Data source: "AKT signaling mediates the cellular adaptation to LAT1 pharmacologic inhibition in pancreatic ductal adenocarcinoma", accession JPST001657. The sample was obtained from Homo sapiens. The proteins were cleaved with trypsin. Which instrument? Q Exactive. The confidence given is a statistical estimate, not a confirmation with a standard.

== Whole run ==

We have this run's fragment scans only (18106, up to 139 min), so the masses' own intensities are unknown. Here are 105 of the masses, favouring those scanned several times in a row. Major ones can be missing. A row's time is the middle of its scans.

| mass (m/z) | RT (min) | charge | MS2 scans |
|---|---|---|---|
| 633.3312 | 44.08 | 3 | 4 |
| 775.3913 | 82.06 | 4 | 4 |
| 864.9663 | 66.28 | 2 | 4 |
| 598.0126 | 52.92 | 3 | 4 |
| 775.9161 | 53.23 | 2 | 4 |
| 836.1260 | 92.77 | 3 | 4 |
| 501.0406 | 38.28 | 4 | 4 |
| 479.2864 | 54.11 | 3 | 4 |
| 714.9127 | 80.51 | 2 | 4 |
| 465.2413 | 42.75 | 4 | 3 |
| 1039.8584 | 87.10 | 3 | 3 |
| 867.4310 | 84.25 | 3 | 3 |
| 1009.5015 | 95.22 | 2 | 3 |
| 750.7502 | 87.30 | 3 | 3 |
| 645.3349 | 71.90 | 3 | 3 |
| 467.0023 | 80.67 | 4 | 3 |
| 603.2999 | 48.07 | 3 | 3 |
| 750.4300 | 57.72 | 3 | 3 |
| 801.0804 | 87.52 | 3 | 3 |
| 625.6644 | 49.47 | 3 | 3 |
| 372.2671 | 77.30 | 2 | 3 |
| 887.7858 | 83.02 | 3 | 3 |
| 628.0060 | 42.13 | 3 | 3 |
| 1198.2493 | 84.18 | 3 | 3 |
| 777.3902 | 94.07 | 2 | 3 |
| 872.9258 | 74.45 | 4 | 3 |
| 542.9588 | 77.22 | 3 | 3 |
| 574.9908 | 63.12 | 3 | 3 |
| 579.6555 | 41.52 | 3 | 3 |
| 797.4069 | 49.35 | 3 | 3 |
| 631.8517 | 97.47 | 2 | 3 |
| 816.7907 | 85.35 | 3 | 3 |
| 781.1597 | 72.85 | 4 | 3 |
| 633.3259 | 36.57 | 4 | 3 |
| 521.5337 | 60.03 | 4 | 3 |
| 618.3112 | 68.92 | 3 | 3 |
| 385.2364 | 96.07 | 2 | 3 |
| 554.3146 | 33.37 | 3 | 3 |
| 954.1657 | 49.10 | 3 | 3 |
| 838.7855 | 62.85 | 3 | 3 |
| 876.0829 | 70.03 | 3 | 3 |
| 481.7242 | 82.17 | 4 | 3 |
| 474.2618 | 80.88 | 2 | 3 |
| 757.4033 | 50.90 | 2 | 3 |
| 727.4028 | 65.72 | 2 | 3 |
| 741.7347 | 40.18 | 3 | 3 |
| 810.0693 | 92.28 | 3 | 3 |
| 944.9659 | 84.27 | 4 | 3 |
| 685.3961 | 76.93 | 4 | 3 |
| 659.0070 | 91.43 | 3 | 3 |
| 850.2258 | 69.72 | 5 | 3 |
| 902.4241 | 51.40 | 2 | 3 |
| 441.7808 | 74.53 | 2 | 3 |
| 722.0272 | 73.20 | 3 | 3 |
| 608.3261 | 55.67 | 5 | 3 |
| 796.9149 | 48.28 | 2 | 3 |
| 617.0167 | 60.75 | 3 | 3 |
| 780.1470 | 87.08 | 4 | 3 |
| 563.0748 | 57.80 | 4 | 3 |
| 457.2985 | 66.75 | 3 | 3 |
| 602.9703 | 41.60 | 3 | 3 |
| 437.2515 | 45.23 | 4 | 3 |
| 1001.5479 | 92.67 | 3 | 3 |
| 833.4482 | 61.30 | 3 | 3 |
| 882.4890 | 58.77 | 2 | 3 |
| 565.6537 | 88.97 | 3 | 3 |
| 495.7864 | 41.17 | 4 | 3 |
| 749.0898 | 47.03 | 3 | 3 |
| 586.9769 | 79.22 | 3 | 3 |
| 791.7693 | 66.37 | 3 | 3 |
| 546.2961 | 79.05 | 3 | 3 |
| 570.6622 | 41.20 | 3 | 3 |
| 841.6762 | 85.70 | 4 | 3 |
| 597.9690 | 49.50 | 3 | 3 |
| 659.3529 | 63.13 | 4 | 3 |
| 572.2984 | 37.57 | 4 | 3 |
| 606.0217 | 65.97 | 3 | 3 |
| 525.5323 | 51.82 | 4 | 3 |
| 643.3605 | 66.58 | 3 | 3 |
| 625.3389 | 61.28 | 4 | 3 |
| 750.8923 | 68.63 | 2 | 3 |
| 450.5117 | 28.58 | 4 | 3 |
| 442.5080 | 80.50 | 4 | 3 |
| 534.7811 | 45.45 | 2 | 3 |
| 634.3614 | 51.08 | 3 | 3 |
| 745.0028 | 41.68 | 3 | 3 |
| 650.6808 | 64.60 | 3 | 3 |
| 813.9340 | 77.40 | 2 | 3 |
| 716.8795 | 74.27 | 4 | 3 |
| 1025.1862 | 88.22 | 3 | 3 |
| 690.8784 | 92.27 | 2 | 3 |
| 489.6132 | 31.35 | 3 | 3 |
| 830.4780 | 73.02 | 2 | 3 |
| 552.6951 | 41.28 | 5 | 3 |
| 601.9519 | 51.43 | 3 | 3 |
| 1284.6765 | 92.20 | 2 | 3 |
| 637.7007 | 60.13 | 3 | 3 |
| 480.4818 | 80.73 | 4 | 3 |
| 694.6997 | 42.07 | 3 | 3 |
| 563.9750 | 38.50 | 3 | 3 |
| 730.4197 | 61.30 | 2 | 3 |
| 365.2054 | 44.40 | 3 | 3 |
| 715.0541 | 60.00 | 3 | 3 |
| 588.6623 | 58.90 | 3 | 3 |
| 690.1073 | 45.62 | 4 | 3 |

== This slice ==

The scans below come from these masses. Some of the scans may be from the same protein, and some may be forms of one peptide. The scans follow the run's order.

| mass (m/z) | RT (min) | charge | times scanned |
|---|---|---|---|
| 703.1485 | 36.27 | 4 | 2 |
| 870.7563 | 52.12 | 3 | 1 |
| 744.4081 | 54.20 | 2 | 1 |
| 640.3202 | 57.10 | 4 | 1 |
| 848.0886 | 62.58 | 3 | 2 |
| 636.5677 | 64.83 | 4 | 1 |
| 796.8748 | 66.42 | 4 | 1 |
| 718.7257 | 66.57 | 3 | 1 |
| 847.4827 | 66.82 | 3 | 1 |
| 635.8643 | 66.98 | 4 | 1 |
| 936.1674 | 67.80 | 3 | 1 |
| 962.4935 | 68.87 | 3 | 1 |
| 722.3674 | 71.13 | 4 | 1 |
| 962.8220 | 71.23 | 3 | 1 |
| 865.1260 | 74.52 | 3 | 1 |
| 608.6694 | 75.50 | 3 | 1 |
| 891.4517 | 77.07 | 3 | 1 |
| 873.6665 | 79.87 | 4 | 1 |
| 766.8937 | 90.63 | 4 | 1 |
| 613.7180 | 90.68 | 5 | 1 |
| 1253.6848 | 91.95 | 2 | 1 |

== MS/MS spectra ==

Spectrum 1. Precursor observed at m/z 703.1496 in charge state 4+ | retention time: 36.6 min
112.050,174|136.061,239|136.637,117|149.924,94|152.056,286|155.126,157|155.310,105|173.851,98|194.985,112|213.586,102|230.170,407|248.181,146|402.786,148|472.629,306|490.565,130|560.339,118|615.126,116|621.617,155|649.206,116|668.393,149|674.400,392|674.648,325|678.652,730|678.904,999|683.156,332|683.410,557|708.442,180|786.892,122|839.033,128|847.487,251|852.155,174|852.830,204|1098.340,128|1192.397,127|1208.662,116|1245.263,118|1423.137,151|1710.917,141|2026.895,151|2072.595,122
Identified fragments: nothing assigned
ID: not identified

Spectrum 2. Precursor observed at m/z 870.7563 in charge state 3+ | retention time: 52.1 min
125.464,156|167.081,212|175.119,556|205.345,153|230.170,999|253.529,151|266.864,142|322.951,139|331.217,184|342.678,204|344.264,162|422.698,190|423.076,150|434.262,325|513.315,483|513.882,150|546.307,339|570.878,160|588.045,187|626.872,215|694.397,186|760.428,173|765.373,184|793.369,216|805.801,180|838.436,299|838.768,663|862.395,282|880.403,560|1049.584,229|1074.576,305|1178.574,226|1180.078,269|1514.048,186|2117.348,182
Identified fragments: 230.170 [cleaved tag] | 880.403 [b6] | 175.119 [y1] | 513.315 [y4] | 546.307 [b3] | 434.262 [y7^2] | 862.395 [b6-H2O] | 793.369 [b5] | 765.373 [y14-NH3^2] | 331.217 [b1]
ID: [TMT6plex]-TSQC[Carbamidomethyl]SSPSLSASPGS[Phospho]PTRPQIR (50%); [TMT6plex]-TSQC[Carbamidomethyl]SSPSLSAS[Phospho]PGSPTRPQIR (20%); [TMT6plex]-TSQC[Carbamidomethyl]SSPS[Phospho]LSASPGSPTRPQIR (10%); [TMT6plex]-TSQC[Carbamidomethyl]SSPSLS[Phospho]ASPGSPTRPQIR (5%)
These differ only in where the modification sits.
Protein: Zinc finger E-box-binding homeobox 1 (ZEB1, P37275)

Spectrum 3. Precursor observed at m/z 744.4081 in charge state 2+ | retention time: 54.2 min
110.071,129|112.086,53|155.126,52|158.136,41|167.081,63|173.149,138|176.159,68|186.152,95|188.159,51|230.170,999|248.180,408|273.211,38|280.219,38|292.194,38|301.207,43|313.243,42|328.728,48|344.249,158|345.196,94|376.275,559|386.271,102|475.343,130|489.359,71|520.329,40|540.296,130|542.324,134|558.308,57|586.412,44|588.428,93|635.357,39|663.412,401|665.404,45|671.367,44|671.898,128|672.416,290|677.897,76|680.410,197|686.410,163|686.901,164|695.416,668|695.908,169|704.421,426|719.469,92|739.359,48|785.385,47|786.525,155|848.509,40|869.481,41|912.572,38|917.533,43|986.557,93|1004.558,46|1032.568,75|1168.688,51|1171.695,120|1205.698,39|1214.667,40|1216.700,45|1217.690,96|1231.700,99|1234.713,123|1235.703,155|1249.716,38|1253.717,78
Identified fragments: 230.170 [cleaved tag] | 695.416 [precursor-H3PO4^2] | 376.275 [y1] | 542.324 [b3-H3PO4] | 475.343 [y2] | 386.271 [b1] | 588.428 [y3] | 719.469 [y4] | 112.086 [imm(R-NH3)] | 1004.558 [y7-H3PO4] | 671.367 [b4-H3PO4] | 917.533 [y6-H3PO4] | 848.509 [y5]
ID: [TMT6plex]-RSS[Phospho]EMLVK[TMT6plex] (85%); [TMT6plex]-RS[Phospho]SEMLVK[TMT6plex] (15%)
These differ only in where the modification sits.
Protein: Kinesin light chain 2 (KLC2, Q9H0B6)

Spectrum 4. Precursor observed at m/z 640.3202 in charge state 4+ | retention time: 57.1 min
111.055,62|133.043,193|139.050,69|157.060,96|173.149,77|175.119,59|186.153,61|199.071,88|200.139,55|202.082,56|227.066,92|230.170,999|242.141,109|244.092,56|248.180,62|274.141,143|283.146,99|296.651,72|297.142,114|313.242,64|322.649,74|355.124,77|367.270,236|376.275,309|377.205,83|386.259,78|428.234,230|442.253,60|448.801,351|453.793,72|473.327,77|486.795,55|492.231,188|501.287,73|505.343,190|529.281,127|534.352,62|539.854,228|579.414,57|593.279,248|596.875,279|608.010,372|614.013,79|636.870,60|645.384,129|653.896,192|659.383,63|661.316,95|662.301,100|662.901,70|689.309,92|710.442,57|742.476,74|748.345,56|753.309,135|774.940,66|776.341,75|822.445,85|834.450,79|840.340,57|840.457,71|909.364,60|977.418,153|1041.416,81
Identified fragments: 230.170 [cleaved tag] | 448.801 [y3^2] | 376.275 [y1] | 596.875 [y6-H3PO4^2] | 593.279 [b3] | 367.270 [y2^2] | 428.234 [b2-CH4SO] | 539.854 [y5-H3PO4^2] | 133.043 [imm(C(cam))] | 653.896 [y7-H3PO4^2] | 505.343 [y4^2] | 492.231 [b2] | 977.418 [b7-CH4SO] | 753.309 [b4] | 529.281 [b3-CH4SO] | 689.309 [b4-CH4SO] | 377.205 [b1] | 1041.416 [b7] | 776.341 [b5-CH4SO] | 909.364 [b6-H2O] | 840.340 [b5] | 710.442 [y8-H3PO4^2]
ID: [TMT6plex]-M[Oxidation]DTC[Carbamidomethyl]SSNLNNS[Phospho]IYK[TMT6plex]K[TMT6plex] (99%)
Protein: Proteinase-activated receptor 1 (F2R, P25116)

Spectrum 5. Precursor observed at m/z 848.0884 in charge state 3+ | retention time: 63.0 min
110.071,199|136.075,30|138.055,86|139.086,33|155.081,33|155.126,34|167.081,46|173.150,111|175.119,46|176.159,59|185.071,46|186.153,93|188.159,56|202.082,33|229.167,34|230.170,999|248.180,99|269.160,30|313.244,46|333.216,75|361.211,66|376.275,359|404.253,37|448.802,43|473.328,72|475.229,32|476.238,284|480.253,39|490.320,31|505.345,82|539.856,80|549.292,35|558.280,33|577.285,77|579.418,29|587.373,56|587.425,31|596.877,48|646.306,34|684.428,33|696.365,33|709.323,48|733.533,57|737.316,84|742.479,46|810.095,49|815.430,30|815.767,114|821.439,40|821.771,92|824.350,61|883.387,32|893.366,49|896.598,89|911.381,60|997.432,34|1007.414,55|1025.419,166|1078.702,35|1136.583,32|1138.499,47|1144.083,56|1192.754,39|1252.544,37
Relative to scan 4, this peptide measures about 16.01 Da lighter. Shared peaks include that scan's y1, y3^2 and y4^2. Shifted by that mass: scan 4's b3 to 577.285, b4 to 737.316, b5 to 824.350, b7 to 1025.419.
Identified fragments: 230.170 [cleaved tag] | 376.275 [y1] | 476.238 [b2] | 1025.419 [b7] | 896.598 [y3] | 737.316 [b4] | 505.345 [y4^2] | 539.856 [y5-H3PO4^2] | 577.285 [b3] | 333.216 [a1] | 361.211 [b1] | 824.350 [b5] | 911.381 [b6] | 733.533 [y2] | 1007.414 [b7-H2O] | 893.366 [b6-H2O] | 709.323 [a4] | 596.877 [y6-H3PO4^2] | 1138.499 [b8] | 448.802 [y3^2] | 1192.754 [y6-H3PO4] | 1252.544 [b9] | 549.292 [a3] | 1078.702 [y5-H3PO4] | 997.432 [a7] | 883.387 [a6] | 136.075 [imm(Y)] | 815.430 [precursor-H3PO4^3]
ID: [TMT6plex]-MDTC[Carbamidomethyl]SSNLNNS[Phospho]IYK[TMT6plex]K[TMT6plex] (90%)
Protein: Proteinase-activated receptor 1 (F2R, P25116)

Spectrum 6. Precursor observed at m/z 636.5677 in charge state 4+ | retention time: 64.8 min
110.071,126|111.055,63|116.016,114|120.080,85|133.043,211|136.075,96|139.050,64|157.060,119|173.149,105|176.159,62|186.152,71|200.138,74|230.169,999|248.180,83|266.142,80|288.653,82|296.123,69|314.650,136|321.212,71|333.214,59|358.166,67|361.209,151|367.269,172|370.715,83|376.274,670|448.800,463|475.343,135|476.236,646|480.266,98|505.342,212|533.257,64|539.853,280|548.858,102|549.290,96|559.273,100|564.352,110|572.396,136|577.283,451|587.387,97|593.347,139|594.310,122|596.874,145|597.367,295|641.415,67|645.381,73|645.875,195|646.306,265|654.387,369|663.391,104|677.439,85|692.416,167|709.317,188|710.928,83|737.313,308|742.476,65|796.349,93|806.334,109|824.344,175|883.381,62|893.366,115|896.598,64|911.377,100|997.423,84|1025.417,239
Relative to scan 5, this peptide measures about 1.00 Da heavier. The peaks in common include that scan's b4, b5, b6, b7, y1, y3, y3^2 and y4^2.
Identified fragments: 230.169 [cleaved tag] | 376.274 [y1] | 476.236 [b2] | 448.800 [y3^2] | 577.283 [b3] | 654.387 [y7-H3PO4^2] | 737.313 [b4] | 597.367 [y6-H3PO4^2] | 539.853 [y5-H3PO4^2] | 1025.417 [b7] | 505.342 [y4^2] | 133.043 [imm(C(cam))] | 709.317 [a4] | 824.344 [b5] | 367.269 [y2^2] | 361.209 [b1] | 893.366 [b6-H2O] | 806.334 [b5-H2O] | 911.377 [b6] | 559.273 [b3-H2O] | 136.075 [imm(Y)] | 549.290 [a3] | 796.349 [a5] | 997.423 [a7] | 710.928 [y8-H3PO4^2] | 896.598 [y3] | 883.381 [a6] | 333.214 [a1]
ID: [TMT6plex]-MDTC[Carbamidomethyl]SSNLNN[Deamidated]S[Phospho]IYK[TMT6plex]K[TMT6plex] (50%); [TMT6plex]-MDTC[Carbamidomethyl]SSNLN[Deamidated]NS[Phospho]IYK[TMT6plex]K[TMT6plex] (35%)
Protein: Proteinase-activated receptor 1 (F2R, P25116)

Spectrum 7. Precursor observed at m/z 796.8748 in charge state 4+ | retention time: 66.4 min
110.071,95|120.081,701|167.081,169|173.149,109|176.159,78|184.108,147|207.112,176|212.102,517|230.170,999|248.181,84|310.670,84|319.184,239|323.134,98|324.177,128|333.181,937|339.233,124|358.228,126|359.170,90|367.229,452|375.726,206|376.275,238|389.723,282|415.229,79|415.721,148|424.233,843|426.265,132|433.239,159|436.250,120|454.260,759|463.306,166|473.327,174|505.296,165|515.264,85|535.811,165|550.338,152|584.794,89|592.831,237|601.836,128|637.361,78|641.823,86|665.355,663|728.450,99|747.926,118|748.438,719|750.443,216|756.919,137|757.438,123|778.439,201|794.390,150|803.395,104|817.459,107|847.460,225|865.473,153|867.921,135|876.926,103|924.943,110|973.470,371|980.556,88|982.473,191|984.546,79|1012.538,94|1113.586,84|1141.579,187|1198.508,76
Identified fragments: 230.170 [cleaved tag] | 333.181 [b4^2] | 424.233 [b6-H2O^2] | 454.260 [b2] | 748.438 [y5] | 120.081 [imm(F)] | 665.355 [b4] | 212.102 [PN internal] | 367.229 [b1] | 973.470 [y15-H3PO4^2] | 389.723 [b5^2] | 376.275 [y1] | 592.831 [y9-H3PO4^2] | 847.460 [b6-H2O] | 750.443 [a5] | 778.439 [b5] | 1141.579 [b8] | 463.306 [y2] | 535.811 [y8-H3PO4^2] | 433.239 [b6^2] | 865.473 [b6] | 550.338 [y3] | 794.390 [y12-H3PO4^2] | 184.108 [PN-CO internal] | 867.921 [y13-H3PO4^2] | 426.265 [a2] | 324.177 [b4-H2O^2] | 339.233 [a1] | 436.250 [b2-H2O] | 924.943 [y14-H3PO4^2] | 817.459 [y6-H3PO4] | 110.071 [imm(H)] | 1012.538 [b7] | 359.170 [PNF internal] | 584.794 [y8^2] | 641.823 [y9^2] | 1113.586 [a8] | 984.546 [a7] | 637.361 [a4]
ID: [TMT6plex]-HSPNLSFEPNFC[Carbamidomethyl]QDNPRS[Phospho]PTSSK[TMT6plex] (90%)
Protein: Myopalladin (MYPN, Q86TC9)

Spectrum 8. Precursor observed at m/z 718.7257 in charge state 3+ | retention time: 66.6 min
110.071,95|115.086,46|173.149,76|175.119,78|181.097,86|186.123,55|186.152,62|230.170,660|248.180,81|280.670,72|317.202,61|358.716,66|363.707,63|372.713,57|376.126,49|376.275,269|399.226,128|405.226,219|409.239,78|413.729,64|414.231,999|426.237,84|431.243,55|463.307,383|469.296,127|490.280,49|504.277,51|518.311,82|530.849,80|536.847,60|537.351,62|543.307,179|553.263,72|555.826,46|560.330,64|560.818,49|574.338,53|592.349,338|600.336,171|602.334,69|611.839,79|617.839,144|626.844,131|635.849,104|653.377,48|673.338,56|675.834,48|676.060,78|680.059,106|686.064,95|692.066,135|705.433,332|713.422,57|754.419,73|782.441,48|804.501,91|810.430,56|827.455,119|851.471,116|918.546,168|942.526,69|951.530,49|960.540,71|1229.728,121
Identified fragments: 414.231 [b6-H3PO4^2] | 230.170 [cleaved tag] | 463.307 [y2] | 592.349 [y3] | 705.433 [y4] | 376.275 [y1] | 543.307 [b3-NH3] | 918.546 [y6] | 626.844 [b10-H3PO4^2] | 1229.728 [y9] | 827.455 [b6-H3PO4] | 686.064 [precursor-H3PO4^3] | 804.501 [y5] | 426.237 [PTIN internal] | 280.670 [b3^2] | 553.263 [b8-H2O^2] | 560.330 [b3] | 363.707 [b5-H2O^2] | 317.202 [b1] | 372.713 [b5^2] | 574.338 [y3-H2O] | 675.834 [b10^2]
ID: [TMT6plex]-SSRPST[Phospho]PTINVLESK[TMT6plex] (70%); [TMT6plex]-SSRPS[Phospho]TPTINVLESK[TMT6plex] (30%)
These differ only in where the modification sits.
Protein: Histone-lysine N-methyltransferase EZH2 (EZH2, Q15910)

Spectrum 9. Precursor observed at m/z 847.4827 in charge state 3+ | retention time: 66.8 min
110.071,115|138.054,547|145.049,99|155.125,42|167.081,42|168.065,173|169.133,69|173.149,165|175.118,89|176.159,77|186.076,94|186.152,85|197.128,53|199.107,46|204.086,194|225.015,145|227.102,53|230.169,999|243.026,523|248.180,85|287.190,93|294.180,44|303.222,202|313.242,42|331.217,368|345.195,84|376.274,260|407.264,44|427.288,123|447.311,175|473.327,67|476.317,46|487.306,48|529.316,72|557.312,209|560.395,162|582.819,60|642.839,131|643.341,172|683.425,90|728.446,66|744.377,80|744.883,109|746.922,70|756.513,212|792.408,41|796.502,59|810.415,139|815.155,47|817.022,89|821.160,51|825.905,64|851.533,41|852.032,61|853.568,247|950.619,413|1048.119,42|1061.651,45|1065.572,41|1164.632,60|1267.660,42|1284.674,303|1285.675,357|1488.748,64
Identified fragments: 230.169 [cleaved tag] | 950.619 [y7] | 331.217 [b1] | 376.274 [y1] | 853.568 [y6] | 756.513 [y5] | 557.312 [b3] | 303.222 [a1] | 447.311 [y2] | 560.395 [y3] | 810.415 [b6-H3PO4] | 427.288 [y6^2] | 683.425 [PVK[TMT6plex]E internal] | 817.022 [y11^2] | 529.316 [a3] | 746.922 [b10-H3PO4^2] | 852.032 [y12-H3PO4^2 M+1] | 1061.651 [y8-H2O] | 294.180 [PPV internal] | 407.264 [PPVL internal] | 851.533 [y12-H3PO4^2]
ID: [TMT6plex]-TPEPSS[Phospho]PVK[TMT6plex]EPPPVLAK[TMT6plex] (95%); [TMT6plex]-TPEPS[Phospho]SPVK[TMT6plex]EPPPVLAK[TMT6plex] (5%)
These differ only in where the modification sits.
Protein: Myopalladin (MYPN, Q86TC9)

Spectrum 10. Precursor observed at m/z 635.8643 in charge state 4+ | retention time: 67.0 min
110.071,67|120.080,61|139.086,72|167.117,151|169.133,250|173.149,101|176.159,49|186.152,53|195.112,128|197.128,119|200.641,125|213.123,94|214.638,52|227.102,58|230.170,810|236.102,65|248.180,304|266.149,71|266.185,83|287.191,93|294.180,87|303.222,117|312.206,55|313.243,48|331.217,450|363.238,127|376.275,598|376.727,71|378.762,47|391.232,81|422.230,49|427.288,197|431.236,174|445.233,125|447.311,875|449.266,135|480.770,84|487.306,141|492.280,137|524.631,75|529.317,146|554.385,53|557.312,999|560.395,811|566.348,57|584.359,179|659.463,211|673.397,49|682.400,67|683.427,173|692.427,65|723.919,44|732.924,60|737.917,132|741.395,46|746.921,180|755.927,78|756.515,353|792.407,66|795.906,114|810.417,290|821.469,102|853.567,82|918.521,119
Same neutral mass as scan 9, at another charge and at about the same time. Recurring here: scan 9's b1, b3, y1, y2, y3, y5, y6 and y6^2.
Identified fragments: 557.312 [b3] | 447.311 [y2] | 560.395 [y3] | 230.170 [cleaved tag] | 376.275 [y1] | 331.217 [b1] | 756.515 [y5] | 810.417 [b6-H3PO4] | 169.133 [PV-CO internal] | 659.463 [y4] | 427.288 [y6^2] | 746.921 [b10-H3PO4^2] | 584.359 [K[TMT6plex]EP internal] | 683.427 [PVK[TMT6plex]E internal] | 167.117 [PP-CO internal] | 529.317 [a3] | 487.306 [K[TMT6plex]E internal] | 195.112 [PP internal] | 197.128 [PV internal] | 303.222 [a1] | 795.906 [b10^2] | 294.180 [PPV internal] | 853.567 [y6] | 391.232 [PPPV internal] | 682.400 [b9-H3PO4^2] | 227.102 [PE internal] | 566.348 [K[TMT6plex]EP-H2O internal] | 554.385 [PVK[TMT6plex] internal] | 378.762 [y5^2] | 741.395 [b5]
ID: [TMT6plex]-TPEPSS[Phospho]PVK[TMT6plex]EPPPVLAK[TMT6plex] (98%)
Protein: Myopalladin (MYPN, Q86TC9)

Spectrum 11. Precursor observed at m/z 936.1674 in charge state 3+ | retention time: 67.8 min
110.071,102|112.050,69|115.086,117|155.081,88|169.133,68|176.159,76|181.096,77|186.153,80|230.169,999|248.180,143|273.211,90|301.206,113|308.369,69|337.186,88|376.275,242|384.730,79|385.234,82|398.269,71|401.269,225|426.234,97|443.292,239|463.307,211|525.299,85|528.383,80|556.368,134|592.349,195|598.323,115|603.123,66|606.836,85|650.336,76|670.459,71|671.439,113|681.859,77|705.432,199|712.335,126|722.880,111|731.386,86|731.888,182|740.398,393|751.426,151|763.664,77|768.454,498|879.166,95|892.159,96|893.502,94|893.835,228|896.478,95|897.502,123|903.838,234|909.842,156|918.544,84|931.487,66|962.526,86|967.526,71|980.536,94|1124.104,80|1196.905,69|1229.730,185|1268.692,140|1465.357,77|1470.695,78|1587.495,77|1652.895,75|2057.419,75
Identified fragments: 230.169 [cleaved tag] | 768.454 [b5] | 740.398 [b12-H3PO4^2] | 376.275 [y1] | 443.292 [b2] | 463.307 [y2] | 705.432 [y4] | 592.349 [y3] | 1229.730 [y9] | 751.426 [b5-NH3] | 426.234 [PTIN internal] | 525.299 [PTINV internal] | 918.544 [y6] | 528.383 [a3] | 384.730 [b5^2]
ID: [TMT6plex]-GRLPN[Deamidated]NS[Phospho]SRPSTPTINVLESK[TMT6plex] (90%)
Protein: Histone-lysine N-methyltransferase EZH2 (EZH2, Q15910)

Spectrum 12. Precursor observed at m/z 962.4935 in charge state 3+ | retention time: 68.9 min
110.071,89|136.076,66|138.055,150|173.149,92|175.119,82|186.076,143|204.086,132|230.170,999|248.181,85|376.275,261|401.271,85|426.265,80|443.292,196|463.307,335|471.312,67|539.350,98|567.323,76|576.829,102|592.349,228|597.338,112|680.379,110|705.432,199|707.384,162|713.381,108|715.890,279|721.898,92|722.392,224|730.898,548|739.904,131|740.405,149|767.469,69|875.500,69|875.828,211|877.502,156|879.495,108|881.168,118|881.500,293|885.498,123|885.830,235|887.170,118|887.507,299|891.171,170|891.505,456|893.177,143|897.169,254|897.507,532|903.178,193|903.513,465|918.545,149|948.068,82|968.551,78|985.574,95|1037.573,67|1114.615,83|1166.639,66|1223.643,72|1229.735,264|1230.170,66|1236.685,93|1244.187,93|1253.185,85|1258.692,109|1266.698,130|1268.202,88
Identified fragments: 230.170 [cleaved tag] | 463.307 [y2] | 1229.735 [y9] | 376.275 [y1] | 592.349 [y3] | 705.432 [y4] | 443.292 [b2] | 918.545 [y6] | 597.338 [b9-H3PO4^2] | 539.350 [b3-NH3] | 426.265 [b2-NH3] | 968.551 [b7] | 767.469 [b5] | 1037.573 [b8-H3PO4]
ID: [TMT6plex]-GRLPNNSS[Phospho]RPST[Phospho]PTINVLESK[TMT6plex] (35%); [TMT6plex]-GRLPNNSS[Phospho]RPSTPT[Phospho]INVLESK[TMT6plex] (30%); [TMT6plex]-GRLPNNSS[Phospho]RPS[Phospho]TPTINVLESK[TMT6plex] (10%); [TMT6plex]-GRLPNNSSRPST[Phospho]PT[Phospho]INVLESK[TMT6plex] (5%)
These differ only in where the modification sits.
Protein: Histone-lysine N-methyltransferase EZH2 (EZH2, Q15910)

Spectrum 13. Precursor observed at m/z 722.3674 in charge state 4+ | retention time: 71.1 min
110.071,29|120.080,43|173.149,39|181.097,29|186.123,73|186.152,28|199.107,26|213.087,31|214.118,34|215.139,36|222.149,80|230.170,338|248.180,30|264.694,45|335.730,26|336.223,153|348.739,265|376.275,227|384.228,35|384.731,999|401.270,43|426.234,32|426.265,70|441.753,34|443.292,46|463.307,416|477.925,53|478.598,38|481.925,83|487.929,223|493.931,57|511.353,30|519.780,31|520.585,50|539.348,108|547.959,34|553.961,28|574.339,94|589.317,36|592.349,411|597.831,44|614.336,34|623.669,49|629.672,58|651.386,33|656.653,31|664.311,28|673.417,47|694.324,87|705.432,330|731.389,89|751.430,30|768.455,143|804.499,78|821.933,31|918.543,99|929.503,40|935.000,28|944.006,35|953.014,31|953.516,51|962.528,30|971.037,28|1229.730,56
Compared with scan 11, the neutral mass is about 79.96 Da heavier. Shared peaks include that scan's b5, b5^2, y1, y2, y3, y4, y6 and y9.
Identified fragments: 384.731 [b5^2] | 463.307 [y2] | 592.349 [y3] | 230.170 [cleaved tag] | 705.432 [y4] | 376.275 [y1] | 768.455 [b5] | 539.348 [b3-NH3] | 918.543 [y6] | 574.339 [y3-H2O] | 222.149 [b2^2] | 804.499 [y5] | 186.123 [NV-CO internal] | 426.265 [b2-NH3] | 1229.730 [y9] | 443.292 [b2] | 215.139 [TI internal] | 214.118 [NV internal] | 441.753 [b6^2] | 426.234 [PTIN internal] | 213.087 [PN[Deamidated] internal] | 751.430 [b5-NH3] | 181.097 [TP-H2O internal] | 199.107 [TP internal]
ID: [TMT6plex]-GRLPN[Deamidated]NS[Phospho]S[Phospho]RPSTPTINVLESK[TMT6plex] (90%)
Protein: Histone-lysine N-methyltransferase EZH2 (EZH2, Q15910)

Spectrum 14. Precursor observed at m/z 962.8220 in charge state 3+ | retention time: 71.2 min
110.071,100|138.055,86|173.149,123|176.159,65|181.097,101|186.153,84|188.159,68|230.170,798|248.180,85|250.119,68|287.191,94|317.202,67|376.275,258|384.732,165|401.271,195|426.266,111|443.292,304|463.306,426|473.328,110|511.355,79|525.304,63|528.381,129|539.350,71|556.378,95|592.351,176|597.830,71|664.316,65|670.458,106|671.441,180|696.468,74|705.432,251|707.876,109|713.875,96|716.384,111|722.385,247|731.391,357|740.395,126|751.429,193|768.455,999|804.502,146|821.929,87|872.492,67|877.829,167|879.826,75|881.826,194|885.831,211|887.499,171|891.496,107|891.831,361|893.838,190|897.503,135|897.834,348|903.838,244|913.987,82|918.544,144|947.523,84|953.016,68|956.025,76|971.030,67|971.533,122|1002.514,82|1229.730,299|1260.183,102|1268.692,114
The same neutral mass as scan 13, in a different charge state and at about the same time. Recurring here: scan 13's b5^2, y1, y2, y3, y4, y5, y6 and y9.
Identified fragments: 768.455 [b5] | 230.170 [cleaved tag] | 463.306 [y2] | 443.292 [b2] | 1229.730 [y9] | 376.275 [y1] | 705.432 [y4] | 751.429 [b5-NH3] | 592.351 [y3] | 384.732 [b5^2] | 804.502 [y5] | 918.544 [y6] | 528.381 [a3] | 426.266 [b2-NH3] | 556.378 [b3] | 287.191 [b1] | 539.350 [b3-NH3] | 525.304 [PTINV internal]
ID: [TMT6plex]-GRLPN[Deamidated]NS[Phospho]S[Phospho]RPSTPTINVLESK[TMT6plex] (90%)
Protein: Histone-lysine N-methyltransferase EZH2 (EZH2, Q15910)

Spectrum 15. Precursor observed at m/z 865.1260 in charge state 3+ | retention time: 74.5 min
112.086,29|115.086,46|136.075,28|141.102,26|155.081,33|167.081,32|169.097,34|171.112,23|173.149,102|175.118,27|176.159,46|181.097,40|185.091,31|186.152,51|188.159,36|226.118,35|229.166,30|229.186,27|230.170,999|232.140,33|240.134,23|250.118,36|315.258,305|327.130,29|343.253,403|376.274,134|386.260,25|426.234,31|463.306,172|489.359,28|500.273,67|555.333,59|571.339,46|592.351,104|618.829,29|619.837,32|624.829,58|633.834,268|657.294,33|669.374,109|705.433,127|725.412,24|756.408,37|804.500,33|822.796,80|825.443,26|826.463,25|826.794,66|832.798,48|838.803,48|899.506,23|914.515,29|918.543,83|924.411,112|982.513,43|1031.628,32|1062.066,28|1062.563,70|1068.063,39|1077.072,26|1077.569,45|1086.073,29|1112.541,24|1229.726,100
Relative to scan 11, this peptide measures about 213.12 Da lighter. The peaks in common include scan 11's y1, y2, y3, y4, y6 and y9. Shifted by that mass: scan 11's b5 to 555.333 (b3 here).
Identified fragments: 230.170 [cleaved tag] | 343.253 [b1] | 315.258 [a1] | 633.834 [b10-H3PO4^2] | 463.306 [y2] | 376.274 [y1] | 705.433 [y4] | 669.374 [b4] | 592.351 [y3] | 1229.726 [y9] | 918.543 [y6] | 555.333 [b3] | 1077.569 [y18-H3PO4^2 M+1] | 804.500 [y5] | 167.081 [PS-H2O internal] | 1031.628 [y7] | 426.234 [PTIN internal] | 185.091 [PS internal] | 327.130 [PN[Deamidated]N internal] | 112.086 [imm(R-NH3)] | 1077.072 [y18-H3PO4^2]
ID: [TMT6plex]-LPN[Deamidated]NS[Phospho]SRPSTPTINVLESK[TMT6plex] (85%)
Protein: Histone-lysine N-methyltransferase EZH2 (EZH2, Q15910)

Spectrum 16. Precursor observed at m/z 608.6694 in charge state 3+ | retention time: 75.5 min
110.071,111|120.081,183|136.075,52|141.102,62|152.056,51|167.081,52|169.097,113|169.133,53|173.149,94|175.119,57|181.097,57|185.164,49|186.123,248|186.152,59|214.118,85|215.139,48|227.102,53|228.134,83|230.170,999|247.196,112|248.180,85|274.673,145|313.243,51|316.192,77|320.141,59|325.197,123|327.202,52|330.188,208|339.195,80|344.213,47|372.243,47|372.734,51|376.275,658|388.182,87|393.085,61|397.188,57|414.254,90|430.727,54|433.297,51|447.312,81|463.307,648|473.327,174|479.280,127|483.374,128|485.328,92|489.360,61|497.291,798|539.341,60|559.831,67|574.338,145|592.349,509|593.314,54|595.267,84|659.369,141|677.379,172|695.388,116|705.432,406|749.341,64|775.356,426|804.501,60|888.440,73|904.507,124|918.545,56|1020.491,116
Relative to scan 15, the neutral mass is about 769.37 Da lighter. The peaks in common include that scan's y1, y2, y3, y4, y5 and y6.
Identified fragments: 230.170 [cleaved tag] | 497.291 [b3-H3PO4] | 376.275 [y1] | 463.307 [y2] | 592.349 [y3] | 775.356 [b5-H2O] | 705.432 [y4] | 186.123 [NV-CO internal] | 574.338 [y3-H2O] | 695.388 [b5-H3PO4] | 1020.491 [b7] | 414.254 [b2] | 214.118 [NV internal] | 595.267 [b3] | 228.134 [IN internal] | 888.440 [b6-H2O] | 804.501 [y5] | 918.545 [y6] | 327.202 [INV internal] | 215.139 [TI internal] | 344.213 [y4-H2O^2]
ID: [TMT6plex]-PST[Phospho]PTINVLESK[TMT6plex] (95%)
Protein: Histone-lysine N-methyltransferase EZH2 (EZH2, Q15910)

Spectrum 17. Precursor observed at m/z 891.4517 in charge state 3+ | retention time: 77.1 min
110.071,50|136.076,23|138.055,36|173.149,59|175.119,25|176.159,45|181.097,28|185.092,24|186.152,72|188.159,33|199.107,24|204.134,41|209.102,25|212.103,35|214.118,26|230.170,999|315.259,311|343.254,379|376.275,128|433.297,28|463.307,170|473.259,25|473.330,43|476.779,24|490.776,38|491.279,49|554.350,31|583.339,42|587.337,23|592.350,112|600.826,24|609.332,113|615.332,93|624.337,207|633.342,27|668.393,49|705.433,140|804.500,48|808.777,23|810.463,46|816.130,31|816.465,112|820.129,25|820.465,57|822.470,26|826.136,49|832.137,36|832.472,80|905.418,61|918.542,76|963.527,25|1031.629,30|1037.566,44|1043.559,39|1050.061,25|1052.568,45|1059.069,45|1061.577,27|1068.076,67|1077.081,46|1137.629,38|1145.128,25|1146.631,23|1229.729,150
Identified fragments: 230.170 [cleaved tag] | 343.254 [b1] | 315.259 [a1] | 463.307 [y2] | 1229.729 [y9] | 705.433 [y4] | 376.275 [y1] | 592.350 [y3] | 918.542 [y6] | 668.393 [b4] | 804.500 [y5] | 490.776 [b7-H3PO4^2] | 554.350 [b3] | 1031.629 [y7]
ID: [TMT6plex]-LPNNSS[Phospho]RPST[Phospho]PTINVLESK[TMT6plex] (35%); [TMT6plex]-LPNNS[Phospho]SRPST[Phospho]PTINVLESK[TMT6plex] (35%); [TMT6plex]-LPNNSS[Phospho]RPS[Phospho]TPTINVLESK[TMT6plex] (10%); [TMT6plex]-LPNNS[Phospho]SRPS[Phospho]TPTINVLESK[TMT6plex] (5%)
These differ only in where the modification sits.
Protein: Histone-lysine N-methyltransferase EZH2 (EZH2, Q15910)

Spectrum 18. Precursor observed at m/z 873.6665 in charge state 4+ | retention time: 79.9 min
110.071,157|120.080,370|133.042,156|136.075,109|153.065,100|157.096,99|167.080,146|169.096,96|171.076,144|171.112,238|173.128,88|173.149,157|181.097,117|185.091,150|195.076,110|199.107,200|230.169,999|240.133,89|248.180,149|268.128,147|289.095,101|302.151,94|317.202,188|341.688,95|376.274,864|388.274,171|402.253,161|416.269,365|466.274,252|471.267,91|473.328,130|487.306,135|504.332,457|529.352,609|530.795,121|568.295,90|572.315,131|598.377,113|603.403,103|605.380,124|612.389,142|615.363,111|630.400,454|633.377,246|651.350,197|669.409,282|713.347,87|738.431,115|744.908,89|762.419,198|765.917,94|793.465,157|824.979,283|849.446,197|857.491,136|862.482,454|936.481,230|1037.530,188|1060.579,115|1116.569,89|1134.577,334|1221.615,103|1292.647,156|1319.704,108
Identified fragments: 230.169 [cleaved tag] | 376.274 [y1] | 529.352 [b3] | 504.332 [y2] | 630.400 [b4] | 862.482 [b6-H3PO4] | 120.080 [imm(F)] | 416.269 [b2] | 1134.577 [y8] | 633.377 [y3] | 171.112 [PT-CO internal] | 936.481 [y6] | 199.107 [PT internal] | 762.419 [y4] | 849.446 [y5] | 1037.530 [y7] | 317.202 [b1] | 388.274 [a2] | 793.465 [b5] | 133.042 [imm(C(cam))] | 1292.647 [y10] | 185.091 [SP internal] | 167.080 [SP-H2O internal] | 612.389 [b4-H2O] | 487.306 [y2-NH3] | 181.097 [PT-H2O internal] | 1060.579 [b8-H3PO4] | 615.363 [y3-H2O] | 136.075 [imm(Y)] | 1319.704 [b11-H3PO4] | 1221.615 [y9] | 289.095 [C[Carbamidomethyl]Q internal] | 157.096 [SP-CO internal] | 1116.569 [y8-H2O]
ID: [TMT6plex]-SVITYS[Phospho]PTTGTC[Carbamidomethyl]QM[Oxidation]SLFASPTSSEEQK[TMT6plex] (98%)
Protein: Centromere protein R (ITGB3BP, Q13352)

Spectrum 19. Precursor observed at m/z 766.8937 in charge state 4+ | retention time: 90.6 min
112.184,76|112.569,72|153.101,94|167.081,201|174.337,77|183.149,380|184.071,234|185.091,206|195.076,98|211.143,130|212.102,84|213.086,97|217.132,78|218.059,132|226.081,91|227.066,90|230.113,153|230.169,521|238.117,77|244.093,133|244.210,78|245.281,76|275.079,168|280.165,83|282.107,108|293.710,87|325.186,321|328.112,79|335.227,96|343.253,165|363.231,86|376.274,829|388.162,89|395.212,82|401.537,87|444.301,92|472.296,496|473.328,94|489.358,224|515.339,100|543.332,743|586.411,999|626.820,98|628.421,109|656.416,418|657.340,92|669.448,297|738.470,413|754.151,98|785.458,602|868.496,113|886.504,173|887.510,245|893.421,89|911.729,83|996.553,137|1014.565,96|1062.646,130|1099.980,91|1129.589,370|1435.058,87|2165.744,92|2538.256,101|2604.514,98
Identified fragments: 586.411 [y3] | 376.274 [y1] | 543.332 [b3] | 785.458 [b5] | 230.169 [cleaved tag] | 472.296 [b2] | 656.416 [b4] | 183.149 [LP-CO internal] | 1129.589 [b8] | 325.186 [PLN internal] | 669.448 [y4-H3PO4] | 489.358 [y2] | 185.091 [PS internal] | 167.081 [PS-H2O internal] | 886.504 [b6] | 275.079 [NC[Carbamidomethyl] internal] | 343.253 [b1] | 230.113 [TQ internal] | 996.553 [b7-H2O] | 244.093 [QD internal] | 218.059 [GC[Carbamidomethyl] internal] | 211.143 [LP internal] | 868.496 [b6-H2O] | 628.421 [a4] | 515.339 [a3] | 213.086 [DP internal] | 335.227 [y4-H3PO4^2] | 1014.565 [b7] | 444.301 [a2] | 388.162 [LNC[Carbamidomethyl] internal] | 293.710 [y3^2] | 212.102 [TQ-H2O internal]
ID: [TMT6plex]-LEAIETQDPSLGC[Carbamidomethyl]GLPLNC[Carbamidomethyl]T[Phospho]PIK[TMT6plex] (99%)
Protein: Histone chaperone ASF1B (ASF1B, Q9NVP2)

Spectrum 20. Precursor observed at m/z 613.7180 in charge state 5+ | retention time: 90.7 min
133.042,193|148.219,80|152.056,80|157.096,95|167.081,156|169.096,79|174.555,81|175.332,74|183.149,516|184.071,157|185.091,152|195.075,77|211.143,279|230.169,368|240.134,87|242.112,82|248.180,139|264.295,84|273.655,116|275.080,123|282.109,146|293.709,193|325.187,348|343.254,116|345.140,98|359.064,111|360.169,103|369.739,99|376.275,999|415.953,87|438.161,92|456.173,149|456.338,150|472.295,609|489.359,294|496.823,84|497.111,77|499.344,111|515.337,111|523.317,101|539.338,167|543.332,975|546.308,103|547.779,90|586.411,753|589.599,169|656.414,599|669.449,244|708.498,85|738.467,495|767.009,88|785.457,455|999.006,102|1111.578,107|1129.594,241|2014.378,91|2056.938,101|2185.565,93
The same neutral mass as scan 19, in a different charge state and at about the same time. The peaks in common include scan 19's b3, b4, b5, b8, y1, y2, y3 and y3^2.
Identified fragments: 376.275 [y1] | 543.332 [b3] | 586.411 [y3] | 472.295 [b2] | 656.414 [b4] | 183.149 [LP-CO internal] | 785.457 [b5] | 230.169 [cleaved tag] | 325.187 [PLN internal] | 489.359 [y2] | 211.143 [LP internal] | 669.449 [y4-H3PO4] | 1129.594 [b8] | 133.042 [imm(C(cam))] | 293.709 [y3^2] | 167.081 [PS-H2O internal] | 185.091 [PS internal] | 275.080 [NC[Carbamidomethyl] internal] | 343.254 [b1] | 515.337 [a3] | 1111.578 [b8-H2O] | 345.140 [TQD internal] | 157.096 [PS-CO internal]
ID: [TMT6plex]-LEAIETQDPSLGC[Carbamidomethyl]GLPLNC[Carbamidomethyl]T[Phospho]PIK[TMT6plex] (85%)
Protein: Histone chaperone ASF1B (ASF1B, Q9NVP2)

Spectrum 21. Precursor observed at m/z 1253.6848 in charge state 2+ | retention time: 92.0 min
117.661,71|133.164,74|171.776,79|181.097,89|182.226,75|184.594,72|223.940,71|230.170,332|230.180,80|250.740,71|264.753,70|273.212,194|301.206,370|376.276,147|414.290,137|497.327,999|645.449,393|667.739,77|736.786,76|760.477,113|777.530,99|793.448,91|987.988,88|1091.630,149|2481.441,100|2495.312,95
Identified fragments: nothing assigned
ID: none found

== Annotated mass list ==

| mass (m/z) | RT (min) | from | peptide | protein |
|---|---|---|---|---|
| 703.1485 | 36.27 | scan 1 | unknown | - |
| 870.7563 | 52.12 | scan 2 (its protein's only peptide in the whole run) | [TMT6plex]-TSQC[Carbamidomethyl]SSPSLSASPGS[Phospho]PTRPQIR (site uncertain) | ZEB1 (rests on one peptide) |
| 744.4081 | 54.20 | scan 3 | [TMT6plex]-RSS[Phospho]EMLVK[TMT6plex] (site uncertain) | KLC2 |
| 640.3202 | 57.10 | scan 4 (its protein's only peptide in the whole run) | [TMT6plex]-M[Oxidation]DTC[Carbamidomethyl]SSNLNNS[Phospho]IYK[TMT6plex]K[TMT6plex] | F2R (rests on one peptide) |
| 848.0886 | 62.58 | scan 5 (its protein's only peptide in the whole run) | [TMT6plex]-MDTC[Carbamidomethyl]SSNLNNS[Phospho]IYK[TMT6plex]K[TMT6plex] | F2R (rests on one peptide) |
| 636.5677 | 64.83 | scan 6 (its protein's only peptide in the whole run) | [TMT6plex]-MDTC[Carbamidomethyl]SSNLNN[Deamidated]S[Phospho]IYK[TMT6plex]K[TMT6plex] (uncertain) | F2R (rests on one peptide) |
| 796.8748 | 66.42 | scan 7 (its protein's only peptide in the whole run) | [TMT6plex]-HSPNLSFEPNFC[Carbamidomethyl]QDNPRS[Phospho]PTSSK[TMT6plex] | MYPN (rests on one peptide) |
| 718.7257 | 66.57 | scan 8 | [TMT6plex]-SSRPST[Phospho]PTINVLESK[TMT6plex] (site uncertain) | EZH2 |
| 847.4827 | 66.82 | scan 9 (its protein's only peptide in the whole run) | [TMT6plex]-TPEPSS[Phospho]PVK[TMT6plex]EPPPVLAK[TMT6plex] (site uncertain) | MYPN (rests on one peptide) |
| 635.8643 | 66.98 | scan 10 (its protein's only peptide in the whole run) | [TMT6plex]-TPEPSS[Phospho]PVK[TMT6plex]EPPPVLAK[TMT6plex] | MYPN (rests on one peptide) |
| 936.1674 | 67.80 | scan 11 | [TMT6plex]-GRLPN[Deamidated]NS[Phospho]SRPSTPTINVLESK[TMT6plex] | EZH2 |
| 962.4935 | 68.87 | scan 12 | [TMT6plex]-GRLPNNSS[Phospho]RPST[Phospho]PTINVLESK[TMT6plex] (site uncertain) | EZH2 |
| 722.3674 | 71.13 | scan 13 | [TMT6plex]-GRLPN[Deamidated]NS[Phospho]S[Phospho]RPSTPTINVLESK[TMT6plex] | EZH2 |
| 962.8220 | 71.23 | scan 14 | [TMT6plex]-GRLPN[Deamidated]NS[Phospho]S[Phospho]RPSTPTINVLESK[TMT6plex] | EZH2 |
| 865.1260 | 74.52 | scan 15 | [TMT6plex]-LPN[Deamidated]NS[Phospho]SRPSTPTINVLESK[TMT6plex] | EZH2 |
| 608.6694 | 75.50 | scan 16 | [TMT6plex]-PST[Phospho]PTINVLESK[TMT6plex] | EZH2 |
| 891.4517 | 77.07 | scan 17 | [TMT6plex]-LPNNSS[Phospho]RPST[Phospho]PTINVLESK[TMT6plex] (site uncertain) | EZH2 |
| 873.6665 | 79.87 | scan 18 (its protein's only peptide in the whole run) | [TMT6plex]-SVITYS[Phospho]PTTGTC[Carbamidomethyl]QM[Oxidation]SLFASPTSSEEQK[TMT6plex] | ITGB3BP (rests on one peptide) |
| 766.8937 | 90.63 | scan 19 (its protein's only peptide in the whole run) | [TMT6plex]-LEAIETQDPSLGC[Carbamidomethyl]GLPLNC[Carbamidomethyl]T[Phospho]PIK[TMT6plex] | ASF1B (rests on one peptide) |
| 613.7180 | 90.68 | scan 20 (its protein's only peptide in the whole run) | [TMT6plex]-LEAIETQDPSLGC[Carbamidomethyl]GLPLNC[Carbamidomethyl]T[Phospho]PIK[TMT6plex] | ASF1B (rests on one peptide) |
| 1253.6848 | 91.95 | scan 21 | unknown | - |

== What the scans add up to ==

- Scans 7, 9 and 10: 2 peptides of Myopalladin (MYPN, Q86TC9). These scans cover residues 107-129 and 639-655 of its 1320 residues.
- Scans 8, 11, 12, 13, 14, 15, 16 and 17: 4 peptides of Histone-lysine N-methyltransferase EZH2 (EZH2, Q15910). These scans cover residues 356-376 of its 746 residues.